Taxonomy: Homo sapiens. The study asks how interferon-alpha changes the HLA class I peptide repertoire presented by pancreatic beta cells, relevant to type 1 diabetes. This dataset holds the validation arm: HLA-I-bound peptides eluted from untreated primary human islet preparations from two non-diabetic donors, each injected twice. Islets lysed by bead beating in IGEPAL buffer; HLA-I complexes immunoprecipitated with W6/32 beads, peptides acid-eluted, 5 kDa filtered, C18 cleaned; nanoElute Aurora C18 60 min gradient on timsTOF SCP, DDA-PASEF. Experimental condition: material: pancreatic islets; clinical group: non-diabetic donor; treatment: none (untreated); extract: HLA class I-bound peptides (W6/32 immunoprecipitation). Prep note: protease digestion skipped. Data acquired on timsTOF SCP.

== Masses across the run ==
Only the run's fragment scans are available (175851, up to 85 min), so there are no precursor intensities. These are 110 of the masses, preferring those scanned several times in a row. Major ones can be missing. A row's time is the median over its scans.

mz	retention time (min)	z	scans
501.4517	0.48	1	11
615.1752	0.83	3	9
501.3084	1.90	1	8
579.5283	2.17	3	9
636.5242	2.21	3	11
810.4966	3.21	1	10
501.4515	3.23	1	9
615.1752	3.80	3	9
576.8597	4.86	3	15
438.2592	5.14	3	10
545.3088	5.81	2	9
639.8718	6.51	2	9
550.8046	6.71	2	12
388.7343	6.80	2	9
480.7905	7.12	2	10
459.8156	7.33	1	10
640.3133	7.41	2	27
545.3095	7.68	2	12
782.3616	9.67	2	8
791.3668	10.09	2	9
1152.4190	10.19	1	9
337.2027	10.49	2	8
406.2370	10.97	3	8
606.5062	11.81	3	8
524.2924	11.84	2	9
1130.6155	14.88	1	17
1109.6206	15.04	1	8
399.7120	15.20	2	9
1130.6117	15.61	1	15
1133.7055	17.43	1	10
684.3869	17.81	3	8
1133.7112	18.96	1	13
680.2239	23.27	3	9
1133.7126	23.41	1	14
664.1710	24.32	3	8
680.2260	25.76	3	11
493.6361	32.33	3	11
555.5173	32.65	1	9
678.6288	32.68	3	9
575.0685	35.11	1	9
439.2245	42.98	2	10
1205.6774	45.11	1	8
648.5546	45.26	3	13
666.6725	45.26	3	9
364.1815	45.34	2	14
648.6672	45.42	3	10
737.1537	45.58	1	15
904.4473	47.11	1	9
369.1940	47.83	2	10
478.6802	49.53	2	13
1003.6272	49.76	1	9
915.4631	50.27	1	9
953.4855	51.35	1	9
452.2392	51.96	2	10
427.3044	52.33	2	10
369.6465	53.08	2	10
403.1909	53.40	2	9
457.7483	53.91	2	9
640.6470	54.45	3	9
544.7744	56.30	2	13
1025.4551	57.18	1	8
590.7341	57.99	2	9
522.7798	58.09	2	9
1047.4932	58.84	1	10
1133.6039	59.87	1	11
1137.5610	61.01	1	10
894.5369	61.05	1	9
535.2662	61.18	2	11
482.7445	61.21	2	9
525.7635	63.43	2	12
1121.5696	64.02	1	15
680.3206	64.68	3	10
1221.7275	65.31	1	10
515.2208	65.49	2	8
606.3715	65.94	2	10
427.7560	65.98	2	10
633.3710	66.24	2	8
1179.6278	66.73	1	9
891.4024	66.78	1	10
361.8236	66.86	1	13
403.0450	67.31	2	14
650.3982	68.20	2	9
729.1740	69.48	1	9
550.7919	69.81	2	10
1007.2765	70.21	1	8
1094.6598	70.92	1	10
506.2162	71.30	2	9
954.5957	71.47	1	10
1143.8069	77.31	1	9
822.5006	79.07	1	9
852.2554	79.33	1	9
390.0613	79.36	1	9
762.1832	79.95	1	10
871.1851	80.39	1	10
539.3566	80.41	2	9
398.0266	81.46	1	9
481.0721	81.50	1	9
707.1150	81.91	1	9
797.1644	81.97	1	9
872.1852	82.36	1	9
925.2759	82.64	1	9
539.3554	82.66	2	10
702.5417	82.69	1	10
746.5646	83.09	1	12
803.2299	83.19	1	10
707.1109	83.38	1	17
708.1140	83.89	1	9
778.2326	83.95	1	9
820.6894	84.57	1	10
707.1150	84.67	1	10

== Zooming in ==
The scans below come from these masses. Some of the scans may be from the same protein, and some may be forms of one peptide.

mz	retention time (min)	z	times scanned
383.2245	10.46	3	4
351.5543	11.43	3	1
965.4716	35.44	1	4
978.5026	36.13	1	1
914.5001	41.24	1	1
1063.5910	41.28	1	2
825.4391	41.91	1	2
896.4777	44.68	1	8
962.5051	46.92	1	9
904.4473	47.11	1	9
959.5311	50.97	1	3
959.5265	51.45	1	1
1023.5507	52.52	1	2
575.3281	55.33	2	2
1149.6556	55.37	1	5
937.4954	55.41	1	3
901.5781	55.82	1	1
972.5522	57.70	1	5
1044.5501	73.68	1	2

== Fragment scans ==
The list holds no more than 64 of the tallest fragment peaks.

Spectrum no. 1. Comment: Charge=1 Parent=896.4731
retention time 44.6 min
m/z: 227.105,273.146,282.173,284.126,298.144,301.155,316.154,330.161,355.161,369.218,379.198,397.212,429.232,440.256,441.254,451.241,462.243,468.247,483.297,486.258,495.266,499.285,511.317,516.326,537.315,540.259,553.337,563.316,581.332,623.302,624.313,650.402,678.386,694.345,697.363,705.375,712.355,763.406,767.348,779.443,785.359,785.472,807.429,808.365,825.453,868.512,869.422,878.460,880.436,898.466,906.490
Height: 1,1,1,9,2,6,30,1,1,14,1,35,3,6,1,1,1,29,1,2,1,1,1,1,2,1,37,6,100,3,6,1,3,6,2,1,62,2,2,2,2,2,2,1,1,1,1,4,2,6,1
Interpreted peaks: {"316.154": "y3", "429.232": "y4", "486.258": "y5", "712.355": "y7", "468.247": "b5", "581.332": "b6", "678.386": "b7", "807.429": "b8", "298.144": "y3-18", "694.345": "y7-18", "563.316": "b6-18", "440.256": "a5", "553.337": "a6", "779.443": "a8", "878.460": "precursor-18", "227.105": "int PE", "284.126": "int PEG", "397.212": "int LPEG", "623.302": "int PEGLPE", "441.254": "a5 isotope"}
Sequences that fit:
1. ALPEGLPEA, probability 0.99

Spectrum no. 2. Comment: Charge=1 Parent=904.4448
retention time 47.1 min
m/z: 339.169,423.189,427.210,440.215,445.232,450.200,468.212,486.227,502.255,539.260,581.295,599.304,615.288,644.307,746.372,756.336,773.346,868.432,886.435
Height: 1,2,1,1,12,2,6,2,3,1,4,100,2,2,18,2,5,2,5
Interpreted peaks: {"445.232": "y4", "502.255": "y5", "599.304": "y6", "746.372": "y7", "644.307": "b7", "773.346": "b8", "581.295": "y6-18", "539.260": "b6-18", "886.435": "precursor-18", "339.169": "int PGPS", "468.212": "int PGPSE"}
Sequences that fit:
1. ASFPGPSEL, probability 0.99

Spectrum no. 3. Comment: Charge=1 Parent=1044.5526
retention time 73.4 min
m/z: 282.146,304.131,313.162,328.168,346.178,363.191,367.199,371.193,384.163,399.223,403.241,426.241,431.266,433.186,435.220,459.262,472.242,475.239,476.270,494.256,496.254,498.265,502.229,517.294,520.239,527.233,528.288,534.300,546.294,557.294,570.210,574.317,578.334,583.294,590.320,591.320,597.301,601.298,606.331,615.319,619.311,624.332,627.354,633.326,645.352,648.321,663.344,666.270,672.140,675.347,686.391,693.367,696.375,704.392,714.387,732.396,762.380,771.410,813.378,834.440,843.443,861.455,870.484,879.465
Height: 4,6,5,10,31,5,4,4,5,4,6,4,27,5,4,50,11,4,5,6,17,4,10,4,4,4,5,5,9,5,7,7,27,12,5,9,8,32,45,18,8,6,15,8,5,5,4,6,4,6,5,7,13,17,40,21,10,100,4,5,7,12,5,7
Interpreted peaks: {"426.241": "y3", "771.410": "y6", "870.484": "y7", "371.193": "b4", "472.242": "b5", "619.311": "b6", "732.396": "b7", "879.465": "b8", "601.298": "b6-18", "714.387": "b7-18", "861.455": "b8-18", "591.320": "a6", "704.392": "a7", "328.168": "int PTF-18", "346.178": "int PTF", "459.262": "int PTFL", "606.331": "int PTFLF"}
Sequences that fit:
1. SSVPTFLFF, probability 0.99

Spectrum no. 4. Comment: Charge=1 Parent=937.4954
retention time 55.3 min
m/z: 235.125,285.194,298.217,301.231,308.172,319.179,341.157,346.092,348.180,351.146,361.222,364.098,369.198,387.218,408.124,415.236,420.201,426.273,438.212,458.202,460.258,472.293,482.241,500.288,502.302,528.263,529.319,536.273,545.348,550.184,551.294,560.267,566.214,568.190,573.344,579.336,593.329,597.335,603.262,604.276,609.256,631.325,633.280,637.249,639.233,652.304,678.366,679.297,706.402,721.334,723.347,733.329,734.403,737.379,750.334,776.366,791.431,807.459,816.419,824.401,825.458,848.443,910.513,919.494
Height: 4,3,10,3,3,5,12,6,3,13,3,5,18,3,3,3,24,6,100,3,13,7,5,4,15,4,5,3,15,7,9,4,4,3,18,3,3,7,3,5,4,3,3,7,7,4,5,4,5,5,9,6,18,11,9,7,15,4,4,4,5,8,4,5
Interpreted peaks: {"341.157": "y4", "438.212": "y5", "551.294": "y6", "737.379": "y7", "824.401": "y8", "500.288": "b4", "597.335": "b5", "734.403": "b6", "791.431": "b7", "848.443": "b8", "579.336": "b5-18", "472.293": "a4", "706.402": "a6", "919.494": "precursor-18"}
Sequences that fit:
1. LSWLPHGGA, probability 0.99

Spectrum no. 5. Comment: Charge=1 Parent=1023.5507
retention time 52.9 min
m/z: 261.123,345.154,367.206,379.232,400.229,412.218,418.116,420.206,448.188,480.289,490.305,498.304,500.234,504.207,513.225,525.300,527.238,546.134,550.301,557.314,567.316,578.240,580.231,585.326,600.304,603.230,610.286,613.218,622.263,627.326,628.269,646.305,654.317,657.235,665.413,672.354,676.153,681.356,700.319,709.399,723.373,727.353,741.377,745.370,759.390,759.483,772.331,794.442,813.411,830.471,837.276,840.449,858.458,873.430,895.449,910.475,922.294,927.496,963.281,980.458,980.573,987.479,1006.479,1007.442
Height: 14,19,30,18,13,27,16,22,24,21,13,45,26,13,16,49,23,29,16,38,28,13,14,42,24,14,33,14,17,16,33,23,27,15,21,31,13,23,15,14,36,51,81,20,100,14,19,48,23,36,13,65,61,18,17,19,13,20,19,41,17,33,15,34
Interpreted peaks: {"700.319": "y7", "813.411": "y8", "910.475": "y9", "498.304": "b5", "585.326": "b6", "672.354": "b7", "759.390": "b8", "858.458": "b9", "480.289": "b5-18", "567.316": "b6-18", "741.377": "b8-18", "840.449": "b9-18", "830.471": "a9"}
Sequences that fit:
1. LPLSSSSSVF, probability 0.99

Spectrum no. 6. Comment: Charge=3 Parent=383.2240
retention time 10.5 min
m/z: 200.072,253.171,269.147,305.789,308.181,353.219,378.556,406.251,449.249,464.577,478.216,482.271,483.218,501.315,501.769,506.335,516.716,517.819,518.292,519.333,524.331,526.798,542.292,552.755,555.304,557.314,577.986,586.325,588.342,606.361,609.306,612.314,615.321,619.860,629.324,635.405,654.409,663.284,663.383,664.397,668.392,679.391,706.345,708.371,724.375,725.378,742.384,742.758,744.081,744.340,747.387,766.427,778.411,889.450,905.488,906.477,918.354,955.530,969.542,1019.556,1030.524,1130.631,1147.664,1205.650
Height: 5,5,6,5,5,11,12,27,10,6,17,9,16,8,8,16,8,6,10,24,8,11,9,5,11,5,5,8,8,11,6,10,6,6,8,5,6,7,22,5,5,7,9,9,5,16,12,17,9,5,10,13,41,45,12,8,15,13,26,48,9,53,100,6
Interpreted peaks: {"406.251": "y3", "519.333": "y4", "606.361": "y5", "663.383": "y6", "778.411": "y7", "906.477": "y8", "1019.556": "y9", "542.292": "b5", "629.324": "b6", "501.315": "y4-18", "588.342": "y5-18", "889.450": "y8-17", "501.769": "y9-17^2", "353.219": "b3-17", "725.378": "b7-17", "664.397": "y6 isotope"}
Sequences that fit:
1. KLQDGSIKMK, probability 0.99

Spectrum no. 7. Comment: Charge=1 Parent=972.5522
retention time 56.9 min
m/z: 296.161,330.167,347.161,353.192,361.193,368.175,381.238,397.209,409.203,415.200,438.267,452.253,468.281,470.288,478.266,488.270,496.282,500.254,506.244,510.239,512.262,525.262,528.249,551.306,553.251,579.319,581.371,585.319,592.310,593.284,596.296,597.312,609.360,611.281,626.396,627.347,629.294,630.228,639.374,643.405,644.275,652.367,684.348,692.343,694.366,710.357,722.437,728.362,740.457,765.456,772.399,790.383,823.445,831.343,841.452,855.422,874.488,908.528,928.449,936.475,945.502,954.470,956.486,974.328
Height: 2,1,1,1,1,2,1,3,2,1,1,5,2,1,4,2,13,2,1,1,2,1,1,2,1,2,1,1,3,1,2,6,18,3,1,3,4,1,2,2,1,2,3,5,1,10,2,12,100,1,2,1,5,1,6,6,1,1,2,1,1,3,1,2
Interpreted peaks: {"643.405": "y6", "740.457": "y7", "528.249": "b5", "629.294": "b6", "728.362": "b7", "841.452": "b8", "722.437": "y7-18", "510.239": "b5-18", "611.281": "b6-18", "710.357": "b7-18", "823.445": "b8-18", "500.254": "a5", "296.161": "int PPT", "397.209": "int PPTT", "496.282": "int PPTTV", "609.360": "int PPTTVI"}
Sequences that fit:
1. TMPPTTVIL, probability 0.99

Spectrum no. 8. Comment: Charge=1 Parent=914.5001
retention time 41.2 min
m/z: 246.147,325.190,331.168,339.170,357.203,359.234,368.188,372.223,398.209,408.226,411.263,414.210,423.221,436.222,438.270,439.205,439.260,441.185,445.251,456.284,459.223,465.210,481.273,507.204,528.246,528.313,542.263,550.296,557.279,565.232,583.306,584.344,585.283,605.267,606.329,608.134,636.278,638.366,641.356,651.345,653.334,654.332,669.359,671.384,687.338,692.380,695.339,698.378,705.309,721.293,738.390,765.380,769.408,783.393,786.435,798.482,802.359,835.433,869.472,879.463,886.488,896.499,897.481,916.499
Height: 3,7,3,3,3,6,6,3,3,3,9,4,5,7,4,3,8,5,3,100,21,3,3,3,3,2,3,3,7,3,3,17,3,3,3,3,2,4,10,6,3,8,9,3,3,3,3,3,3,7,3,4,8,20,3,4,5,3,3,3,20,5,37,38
Interpreted peaks: {"246.147": "y2", "359.234": "y3", "456.284": "y4", "584.344": "y5", "331.168": "b4", "459.223": "b5", "669.359": "b7", "783.393": "b8", "438.270": "y4-18", "439.260": "y4-17", "638.366": "y6-17", "651.345": "b7-18", "896.499": "precursor-18", "897.481": "precursor-17", "325.190": "int PLN"}
Sequences that fit:
1. TSAAQPLNL, probability 0.90
2. DKQSPLNI, probability 0.05
The evidence is split between these peptides.

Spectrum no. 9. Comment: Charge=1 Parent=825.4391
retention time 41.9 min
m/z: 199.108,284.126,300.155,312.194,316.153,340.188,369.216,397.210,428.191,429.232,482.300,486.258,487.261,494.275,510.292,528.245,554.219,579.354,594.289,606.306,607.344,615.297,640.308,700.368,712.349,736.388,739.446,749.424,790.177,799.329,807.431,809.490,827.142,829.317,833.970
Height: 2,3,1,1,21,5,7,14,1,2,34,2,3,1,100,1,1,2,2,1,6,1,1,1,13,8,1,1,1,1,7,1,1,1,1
Compared with scan 1, this peptide measures about 71.03 Da lighter. Shared peaks include scan 1's y3, y4, y5 and y7. Moved by the same mass: scan 1's b5 to 397.210 (b4 here), b6 to 510.292 (b5 here), b7 to 607.344 (b6 here), b8 to 736.388 (b7 here).
Interpreted peaks: {"316.153": "y3", "429.232": "y4", "486.258": "y5", "615.297": "y6", "712.349": "y7", "340.188": "b3", "397.210": "b4", "510.292": "b5", "607.344": "b6", "736.388": "b7", "312.194": "a3", "369.216": "a4", "482.300": "a5", "579.354": "a6", "807.431": "precursor-18", "284.126": "int PEG", "300.155": "int EGL"}
Sequences that fit:
1. LPEGLPEA, probability 0.99

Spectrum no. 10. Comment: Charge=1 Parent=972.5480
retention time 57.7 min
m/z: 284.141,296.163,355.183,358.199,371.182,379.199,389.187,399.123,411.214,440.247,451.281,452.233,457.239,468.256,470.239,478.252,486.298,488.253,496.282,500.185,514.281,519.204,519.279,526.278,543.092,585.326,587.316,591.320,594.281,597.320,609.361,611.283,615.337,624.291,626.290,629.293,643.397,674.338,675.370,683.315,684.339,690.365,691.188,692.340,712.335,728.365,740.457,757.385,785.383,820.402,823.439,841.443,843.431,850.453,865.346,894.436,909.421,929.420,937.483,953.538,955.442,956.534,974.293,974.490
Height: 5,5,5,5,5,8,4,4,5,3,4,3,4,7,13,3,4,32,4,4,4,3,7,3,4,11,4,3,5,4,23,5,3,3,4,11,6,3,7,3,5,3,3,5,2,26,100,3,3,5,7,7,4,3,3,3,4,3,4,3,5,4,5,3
The same precursor as scan 7. Shared peaks include scan 7's b6, b7, b8, y6 and y7.
Interpreted peaks: {"643.397": "y6", "740.457": "y7", "629.293": "b6", "728.365": "b7", "841.443": "b8", "611.283": "b6-18", "823.439": "b8-18", "296.163": "int PPT", "609.361": "int PPTTVI"}
Sequences that fit:
1. TMPPTTVIL, probability 0.99

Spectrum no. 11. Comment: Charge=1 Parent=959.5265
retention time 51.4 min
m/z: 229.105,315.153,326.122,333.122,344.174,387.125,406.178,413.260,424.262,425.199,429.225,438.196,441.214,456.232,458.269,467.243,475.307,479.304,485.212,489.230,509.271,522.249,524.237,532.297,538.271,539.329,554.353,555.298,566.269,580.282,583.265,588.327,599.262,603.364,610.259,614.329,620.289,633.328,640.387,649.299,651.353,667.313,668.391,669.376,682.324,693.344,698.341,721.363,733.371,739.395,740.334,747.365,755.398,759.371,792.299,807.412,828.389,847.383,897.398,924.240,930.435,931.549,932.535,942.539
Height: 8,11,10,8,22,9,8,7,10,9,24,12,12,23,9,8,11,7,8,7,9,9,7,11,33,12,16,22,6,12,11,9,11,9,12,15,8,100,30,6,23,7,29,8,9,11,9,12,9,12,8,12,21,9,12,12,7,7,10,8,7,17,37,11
Interpreted peaks: {"633.328": "y6", "747.365": "y7", "424.262": "b4", "555.298": "b5", "668.391": "b6", "755.398": "b7", "538.271": "b5-17", "651.353": "b6-17", "640.387": "a6", "456.232": "int LNPM"}
Sequences that fit:
1. VLNPMISSV, probability 0.99

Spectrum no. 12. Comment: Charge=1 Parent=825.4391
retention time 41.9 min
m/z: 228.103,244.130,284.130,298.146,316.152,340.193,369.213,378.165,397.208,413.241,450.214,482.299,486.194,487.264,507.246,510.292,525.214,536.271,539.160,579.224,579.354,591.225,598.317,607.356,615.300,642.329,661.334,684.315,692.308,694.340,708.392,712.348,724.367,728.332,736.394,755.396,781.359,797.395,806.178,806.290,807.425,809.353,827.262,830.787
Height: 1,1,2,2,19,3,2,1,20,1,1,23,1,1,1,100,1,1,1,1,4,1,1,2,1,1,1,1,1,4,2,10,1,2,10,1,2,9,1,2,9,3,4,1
The same precursor as scan 9 and at about the same time. Shared peaks include scan 9's b3, b4, b5, b6, b7, y3, y6 and y7.
Interpreted peaks: {"316.152": "y3", "615.300": "y6", "712.348": "y7", "340.193": "b3", "397.208": "b4", "510.292": "b5", "607.356": "b6", "736.394": "b7", "298.146": "y3-18", "694.340": "y7-18", "369.213": "a4", "482.299": "a5", "579.354": "a6", "708.392": "a7", "807.425": "precursor-18", "284.130": "int PEG"}
Sequences that fit:
1. LPEGLPEA, probability 0.99

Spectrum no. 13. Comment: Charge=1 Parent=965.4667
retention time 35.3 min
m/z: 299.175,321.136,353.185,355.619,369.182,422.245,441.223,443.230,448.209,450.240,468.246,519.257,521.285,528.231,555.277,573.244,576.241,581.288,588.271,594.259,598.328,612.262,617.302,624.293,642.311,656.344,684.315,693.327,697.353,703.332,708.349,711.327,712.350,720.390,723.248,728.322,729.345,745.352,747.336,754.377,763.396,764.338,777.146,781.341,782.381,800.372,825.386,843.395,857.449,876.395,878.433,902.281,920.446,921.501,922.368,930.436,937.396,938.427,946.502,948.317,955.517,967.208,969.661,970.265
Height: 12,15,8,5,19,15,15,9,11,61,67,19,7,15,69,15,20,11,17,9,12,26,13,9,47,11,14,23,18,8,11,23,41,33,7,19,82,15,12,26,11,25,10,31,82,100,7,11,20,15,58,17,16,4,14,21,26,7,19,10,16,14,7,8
Interpreted peaks: {"684.315": "y7", "878.433": "y9", "369.182": "b4", "468.246": "b5", "555.277": "b6", "642.311": "b7", "729.345": "b8", "800.372": "b9", "450.240": "b5-18", "624.293": "b7-18", "711.327": "b8-18", "782.381": "b9-18"}
Sequences that fit:
1. SPPSVSSSAF, probability 0.99

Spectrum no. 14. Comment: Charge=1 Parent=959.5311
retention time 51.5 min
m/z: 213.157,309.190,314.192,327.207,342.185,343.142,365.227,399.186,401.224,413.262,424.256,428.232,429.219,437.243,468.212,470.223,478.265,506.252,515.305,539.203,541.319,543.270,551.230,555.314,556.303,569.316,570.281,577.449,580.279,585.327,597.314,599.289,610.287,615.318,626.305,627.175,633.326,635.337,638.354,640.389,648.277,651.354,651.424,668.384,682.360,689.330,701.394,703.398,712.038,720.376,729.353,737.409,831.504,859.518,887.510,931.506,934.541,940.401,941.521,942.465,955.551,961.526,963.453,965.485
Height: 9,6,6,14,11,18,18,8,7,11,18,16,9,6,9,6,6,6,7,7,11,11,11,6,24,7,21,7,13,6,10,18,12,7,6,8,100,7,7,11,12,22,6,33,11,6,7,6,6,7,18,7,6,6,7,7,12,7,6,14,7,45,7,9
Same precursor as scan 11 and at about the same time. Shared peaks include that scan's b4, b6 and y6.
Interpreted peaks: {"633.326": "y6", "213.157": "b2", "327.207": "b3", "424.256": "b4", "555.314": "b5", "668.384": "b6", "615.318": "y6-18", "729.353": "y7-18", "651.354": "b6-17", "737.409": "b7-18", "640.389": "a6", "941.521": "precursor-18", "942.465": "precursor-17", "342.185": "int PMI", "343.142": "int NPM", "429.219": "int PMIS"}
Sequences that fit:
1. VLNPMISSV, probability 0.99

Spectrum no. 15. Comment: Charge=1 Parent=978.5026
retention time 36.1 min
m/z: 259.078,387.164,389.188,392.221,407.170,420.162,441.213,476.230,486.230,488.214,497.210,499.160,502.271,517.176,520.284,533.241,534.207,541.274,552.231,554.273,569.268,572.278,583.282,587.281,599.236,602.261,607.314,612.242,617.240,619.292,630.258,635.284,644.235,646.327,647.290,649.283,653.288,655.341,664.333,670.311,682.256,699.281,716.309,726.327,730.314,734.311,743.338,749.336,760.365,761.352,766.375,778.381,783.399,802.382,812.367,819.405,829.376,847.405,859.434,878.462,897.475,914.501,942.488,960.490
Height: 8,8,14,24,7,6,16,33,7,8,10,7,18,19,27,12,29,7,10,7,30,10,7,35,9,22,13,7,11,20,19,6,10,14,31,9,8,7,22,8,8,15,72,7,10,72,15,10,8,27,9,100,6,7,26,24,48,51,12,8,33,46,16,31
Interpreted peaks: {"392.221": "y3", "520.284": "y4", "607.314": "y5", "664.333": "y6", "778.381": "y7", "587.281": "b6", "734.311": "b7", "847.405": "b8", "502.271": "y4-18", "646.327": "y6-18", "760.365": "y7-18", "761.352": "y7-17", "859.434": "y8-18", "441.213": "b5-18", "569.268": "b6-18", "670.311": "b7-64", "716.309": "b7-18", "783.399": "b8-64", "829.376": "b8-18", "819.405": "a8", "914.501": "precursor-64", "960.490": "precursor-18", "387.164": "int NGSQ", "389.188": "int QM[+15.9949]L", "420.162": "int GSQM[+15.9949]"}
Sequences that fit:
1. TVNGSQM[+15.9949]LL, probability 0.99

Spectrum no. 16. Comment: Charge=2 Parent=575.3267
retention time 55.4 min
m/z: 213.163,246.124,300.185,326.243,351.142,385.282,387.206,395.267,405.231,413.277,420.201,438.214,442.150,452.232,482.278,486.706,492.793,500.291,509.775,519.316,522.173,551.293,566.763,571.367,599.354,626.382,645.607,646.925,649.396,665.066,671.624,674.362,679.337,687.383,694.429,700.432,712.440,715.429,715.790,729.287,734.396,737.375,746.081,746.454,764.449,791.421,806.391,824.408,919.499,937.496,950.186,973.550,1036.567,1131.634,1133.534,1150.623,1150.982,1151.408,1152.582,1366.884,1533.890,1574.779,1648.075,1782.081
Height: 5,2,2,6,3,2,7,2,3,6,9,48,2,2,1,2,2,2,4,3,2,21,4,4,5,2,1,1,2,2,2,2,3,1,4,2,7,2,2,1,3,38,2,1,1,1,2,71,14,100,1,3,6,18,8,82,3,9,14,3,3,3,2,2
Compared with scan 4, the neutral mass is about 212.15 Da heavier. Shared peaks include that scan's y5, y6, y7 and y8. Moved by the same mass: scan 4's b4 to 712.440 (b6 here).
Interpreted peaks: {"438.214": "y5", "551.293": "y6", "737.375": "y7", "824.408": "y8", "937.496": "y9", "1036.567": "y10", "213.163": "b2", "326.243": "b3", "413.277": "b4", "599.354": "b5", "712.440": "b6", "806.391": "y8-18", "919.499": "y9-18", "509.775": "y10-18^2", "395.267": "b4-18", "694.429": "b6-18", "385.282": "a4", "571.367": "a5", "387.206": "int LSW", "405.231": "int LPHG", "500.291": "int LSWL"}
Sequences that fit:
1. LVLSWLPHGGA, probability 0.99

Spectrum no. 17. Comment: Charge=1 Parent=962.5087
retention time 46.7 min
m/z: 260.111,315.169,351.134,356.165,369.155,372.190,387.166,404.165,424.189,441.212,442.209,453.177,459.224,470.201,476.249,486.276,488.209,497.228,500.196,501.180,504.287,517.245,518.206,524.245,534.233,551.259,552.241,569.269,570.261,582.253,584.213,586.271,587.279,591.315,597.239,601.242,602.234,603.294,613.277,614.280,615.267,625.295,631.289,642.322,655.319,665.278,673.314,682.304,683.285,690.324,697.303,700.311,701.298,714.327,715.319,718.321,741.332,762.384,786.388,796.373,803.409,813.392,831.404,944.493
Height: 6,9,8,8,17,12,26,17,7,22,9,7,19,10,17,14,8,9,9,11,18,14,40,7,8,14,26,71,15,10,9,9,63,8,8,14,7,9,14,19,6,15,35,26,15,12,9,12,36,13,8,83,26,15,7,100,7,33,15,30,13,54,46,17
Compared with scan 15, this peptide measures about 15.99 Da lighter. The peaks in common include scan 15's b6. Shifted by that mass: scan 15's b7 to 718.321, b8 to 831.404, y4 to 504.287, y5 to 591.315, y7 to 762.384.
Interpreted peaks: {"504.287": "y4", "591.315": "y5", "762.384": "y7", "315.169": "b3", "372.190": "b4", "459.224": "b5", "587.279": "b6", "718.321": "b7", "831.404": "b8", "486.276": "y4-18", "441.212": "b5-18", "569.269": "b6-18", "570.261": "b6-17", "700.311": "b7-18", "701.298": "b7-17", "813.392": "b8-18", "690.324": "a7", "803.409": "a8", "944.493": "precursor-18", "260.111": "int QM", "387.166": "int NGSQ", "404.165": "int GSQM", "442.209": "b5-18 isotope"}
Sequences that fit:
1. TVNGSQMLL, probability 0.99

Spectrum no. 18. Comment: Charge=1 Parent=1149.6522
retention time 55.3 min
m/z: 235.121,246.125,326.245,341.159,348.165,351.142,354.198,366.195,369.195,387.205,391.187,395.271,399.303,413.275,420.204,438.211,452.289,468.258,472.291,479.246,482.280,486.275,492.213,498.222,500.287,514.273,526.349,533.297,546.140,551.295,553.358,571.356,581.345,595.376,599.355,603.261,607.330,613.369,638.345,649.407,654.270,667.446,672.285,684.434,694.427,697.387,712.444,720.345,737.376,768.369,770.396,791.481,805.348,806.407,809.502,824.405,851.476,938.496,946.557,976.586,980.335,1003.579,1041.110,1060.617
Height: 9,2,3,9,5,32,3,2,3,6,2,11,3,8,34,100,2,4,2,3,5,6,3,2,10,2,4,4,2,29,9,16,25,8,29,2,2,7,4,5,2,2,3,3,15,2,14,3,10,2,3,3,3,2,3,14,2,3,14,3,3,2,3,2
Same neutral mass as scan 16, at another charge and at about the same time. Recurring here: that scan's b3, b4, b5, b6, y5, y6, y7 and y8.
Interpreted peaks: {"341.159": "y4", "438.211": "y5", "551.295": "y6", "737.376": "y7", "824.405": "y8", "326.245": "b3", "413.275": "b4", "599.355": "b5", "712.444": "b6", "809.502": "b7", "946.557": "b8", "1003.579": "b9", "806.407": "y8-18", "581.345": "b5-18", "694.427": "b6-18", "791.481": "b7-18", "571.356": "a5", "235.121": "int PH", "369.195": "int LSW-18", "387.205": "int LSW", "486.275": "int VLSW", "500.287": "int LSWL"}
Sequences that fit:
1. LVLSWLPHGGA, probability 0.99

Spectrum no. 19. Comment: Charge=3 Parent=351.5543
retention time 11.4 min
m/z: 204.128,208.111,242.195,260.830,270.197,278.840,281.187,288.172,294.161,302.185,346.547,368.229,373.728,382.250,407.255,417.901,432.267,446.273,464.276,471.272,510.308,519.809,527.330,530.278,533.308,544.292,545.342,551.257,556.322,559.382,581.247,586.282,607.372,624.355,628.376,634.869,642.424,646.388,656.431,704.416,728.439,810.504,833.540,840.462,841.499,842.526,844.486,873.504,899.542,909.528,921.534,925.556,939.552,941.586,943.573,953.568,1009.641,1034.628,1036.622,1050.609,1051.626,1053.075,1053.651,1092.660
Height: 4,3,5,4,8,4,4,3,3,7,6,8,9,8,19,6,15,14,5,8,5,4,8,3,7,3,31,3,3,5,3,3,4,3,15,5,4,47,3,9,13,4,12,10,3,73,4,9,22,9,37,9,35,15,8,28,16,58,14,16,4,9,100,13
Interpreted peaks: {"446.273": "y4", "545.342": "y5", "646.388": "y6", "270.197": "b2", "407.255": "b3", "204.128": "b3^2", "607.372": "b5", "382.250": "b6^2", "921.534": "b8", "527.330": "y5-18", "628.376": "y6-18", "373.728": "b6-17^2", "242.195": "a2"}
Sequences that fit:
1. RLHTVRASL, probability 0.90

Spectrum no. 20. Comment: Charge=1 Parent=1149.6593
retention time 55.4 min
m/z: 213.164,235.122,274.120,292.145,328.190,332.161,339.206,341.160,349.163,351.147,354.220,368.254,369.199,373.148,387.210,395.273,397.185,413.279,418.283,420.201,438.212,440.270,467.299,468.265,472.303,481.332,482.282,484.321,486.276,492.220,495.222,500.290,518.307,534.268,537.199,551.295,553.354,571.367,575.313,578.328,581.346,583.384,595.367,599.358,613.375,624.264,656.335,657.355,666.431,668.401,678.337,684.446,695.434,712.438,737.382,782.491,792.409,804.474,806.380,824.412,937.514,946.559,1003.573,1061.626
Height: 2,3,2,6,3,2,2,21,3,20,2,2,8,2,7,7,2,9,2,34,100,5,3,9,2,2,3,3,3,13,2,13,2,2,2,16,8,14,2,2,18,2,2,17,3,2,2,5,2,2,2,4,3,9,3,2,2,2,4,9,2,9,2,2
Same precursor as scan 18 and at about the same time. The peaks in common include scan 18's b6, b8, b9, y4, y5, y6, y7 and y8.
Interpreted peaks: {"341.160": "y4", "438.212": "y5", "551.295": "y6", "737.382": "y7", "824.412": "y8", "937.514": "y9", "213.164": "b2", "413.279": "b4", "599.358": "b5", "712.438": "b6", "946.559": "b8", "1003.573": "b9", "581.346": "b5-18", "571.367": "a5", "684.446": "a6", "235.122": "int PH", "274.120": "int SW", "292.145": "int PHG", "349.163": "int PHGG", "369.199": "int LSW-18", "387.210": "int LSW", "486.276": "int VLSW", "500.290": "int LSWL"}
Sequences that fit:
1. LVLSWLPHGGA, probability 0.99

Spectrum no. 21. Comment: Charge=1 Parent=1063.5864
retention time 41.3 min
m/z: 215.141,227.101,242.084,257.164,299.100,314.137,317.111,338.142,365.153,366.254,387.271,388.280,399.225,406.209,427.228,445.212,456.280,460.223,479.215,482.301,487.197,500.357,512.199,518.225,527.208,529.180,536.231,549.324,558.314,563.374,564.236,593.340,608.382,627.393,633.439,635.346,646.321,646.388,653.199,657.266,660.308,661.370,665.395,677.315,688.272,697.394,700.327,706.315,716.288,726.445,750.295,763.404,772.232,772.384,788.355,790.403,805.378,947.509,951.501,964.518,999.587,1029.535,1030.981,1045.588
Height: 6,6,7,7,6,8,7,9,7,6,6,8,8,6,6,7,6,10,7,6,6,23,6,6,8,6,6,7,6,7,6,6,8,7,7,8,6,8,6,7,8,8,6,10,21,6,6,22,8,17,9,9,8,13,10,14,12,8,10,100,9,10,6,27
Interpreted peaks: {"387.271": "y3", "500.357": "y4", "726.445": "y6", "338.142": "b3", "564.236": "b5", "677.315": "b6", "790.403": "b7", "772.384": "b7-18", "536.231": "a5", "1045.588": "precursor-18"}
Sequences that fit:
1. YSSPEILRV, probability 0.99

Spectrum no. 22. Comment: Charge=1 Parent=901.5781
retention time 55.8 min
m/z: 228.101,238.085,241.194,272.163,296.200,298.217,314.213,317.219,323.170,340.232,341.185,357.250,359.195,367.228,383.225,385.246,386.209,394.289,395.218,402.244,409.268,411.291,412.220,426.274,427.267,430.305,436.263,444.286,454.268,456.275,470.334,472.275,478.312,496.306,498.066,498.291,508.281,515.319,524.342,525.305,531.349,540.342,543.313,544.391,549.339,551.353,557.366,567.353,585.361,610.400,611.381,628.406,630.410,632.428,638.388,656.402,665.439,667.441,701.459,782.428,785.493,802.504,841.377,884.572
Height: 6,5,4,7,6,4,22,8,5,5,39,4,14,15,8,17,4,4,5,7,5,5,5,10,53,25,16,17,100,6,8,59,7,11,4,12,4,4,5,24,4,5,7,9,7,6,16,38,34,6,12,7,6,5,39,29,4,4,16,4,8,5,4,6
Interpreted peaks: {"317.219": "y3", "430.305": "y4", "630.410": "y6", "701.459": "y7", "272.163": "b3", "359.195": "b4", "472.275": "b5", "585.361": "b6", "656.402": "b7", "341.185": "b4-18", "454.268": "b5-18", "567.353": "b6-18", "638.388": "b7-18", "444.286": "a5", "557.366": "a6", "628.406": "a7", "296.200": "int SLL-18", "298.217": "int LLA", "314.213": "int SLL", "385.246": "int LASL"}
Sequences that fit:
1. SLASLLAKV, probability 0.99

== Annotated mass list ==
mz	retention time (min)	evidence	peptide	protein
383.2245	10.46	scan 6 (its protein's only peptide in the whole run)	KLQDGSIKMK	PCMT1 (rests on one peptide)
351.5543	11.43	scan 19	RLHTVRASL	GDF15
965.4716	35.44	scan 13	SPPSVSSSAF	HIPK1
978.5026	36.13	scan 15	TVNGSQM[+15.9949]LL	GDF15
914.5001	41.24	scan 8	TSAAQPLNL	HIPK1
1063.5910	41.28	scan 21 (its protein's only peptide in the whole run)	YSSPEILRV	TCTN1 (rests on one peptide)
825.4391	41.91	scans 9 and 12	LPEGLPEA	GDF15
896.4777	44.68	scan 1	ALPEGLPEA	GDF15
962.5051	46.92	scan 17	TVNGSQMLL	GDF15
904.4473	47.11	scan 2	ASFPGPSEL	GDF15
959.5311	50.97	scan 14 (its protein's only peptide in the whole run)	VLNPMISSV	FAM114A1 (rests on one peptide)
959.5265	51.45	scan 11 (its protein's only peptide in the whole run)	VLNPMISSV	FAM114A1 (rests on one peptide)
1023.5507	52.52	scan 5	LPLSSSSSVF	BIRC6
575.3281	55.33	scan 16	LVLSWLPHGGA	GDF15
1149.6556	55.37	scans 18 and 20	LVLSWLPHGGA	GDF15
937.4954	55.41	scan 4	LSWLPHGGA	GDF15
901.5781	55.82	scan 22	SLASLLAKV	BIRC6
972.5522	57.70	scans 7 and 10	TMPPTTVIL	DSG2
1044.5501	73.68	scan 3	SSVPTFLFF	GLRX3

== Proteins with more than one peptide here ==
- Scans 1, 2, 4, 9, 12, 15, 16, 17, 18, 19 and 20: 7 peptides of Growth/differentiation factor 15 (GDF15, Q99988). These scans cover residues 8-16, 19-29, 38-46, 109-117 and 212-220 of its 308 residues.
- Scans 5 and 22: 2 peptides of Dual E2 ubiquitin-conjugating enzyme/E3 ubiquitin-protein ligase BIRC6 (BIRC6, Q9NR09). These scans cover residues 1258-1266 and 4589-4598 of its 4857 residues.
- Scans 8 and 13: 2 peptides of Homeodomain-interacting protein kinase 1 (HIPK1, Q86Z02). These scans cover residues 9-18 and 1038-1046 of its 1210 residues.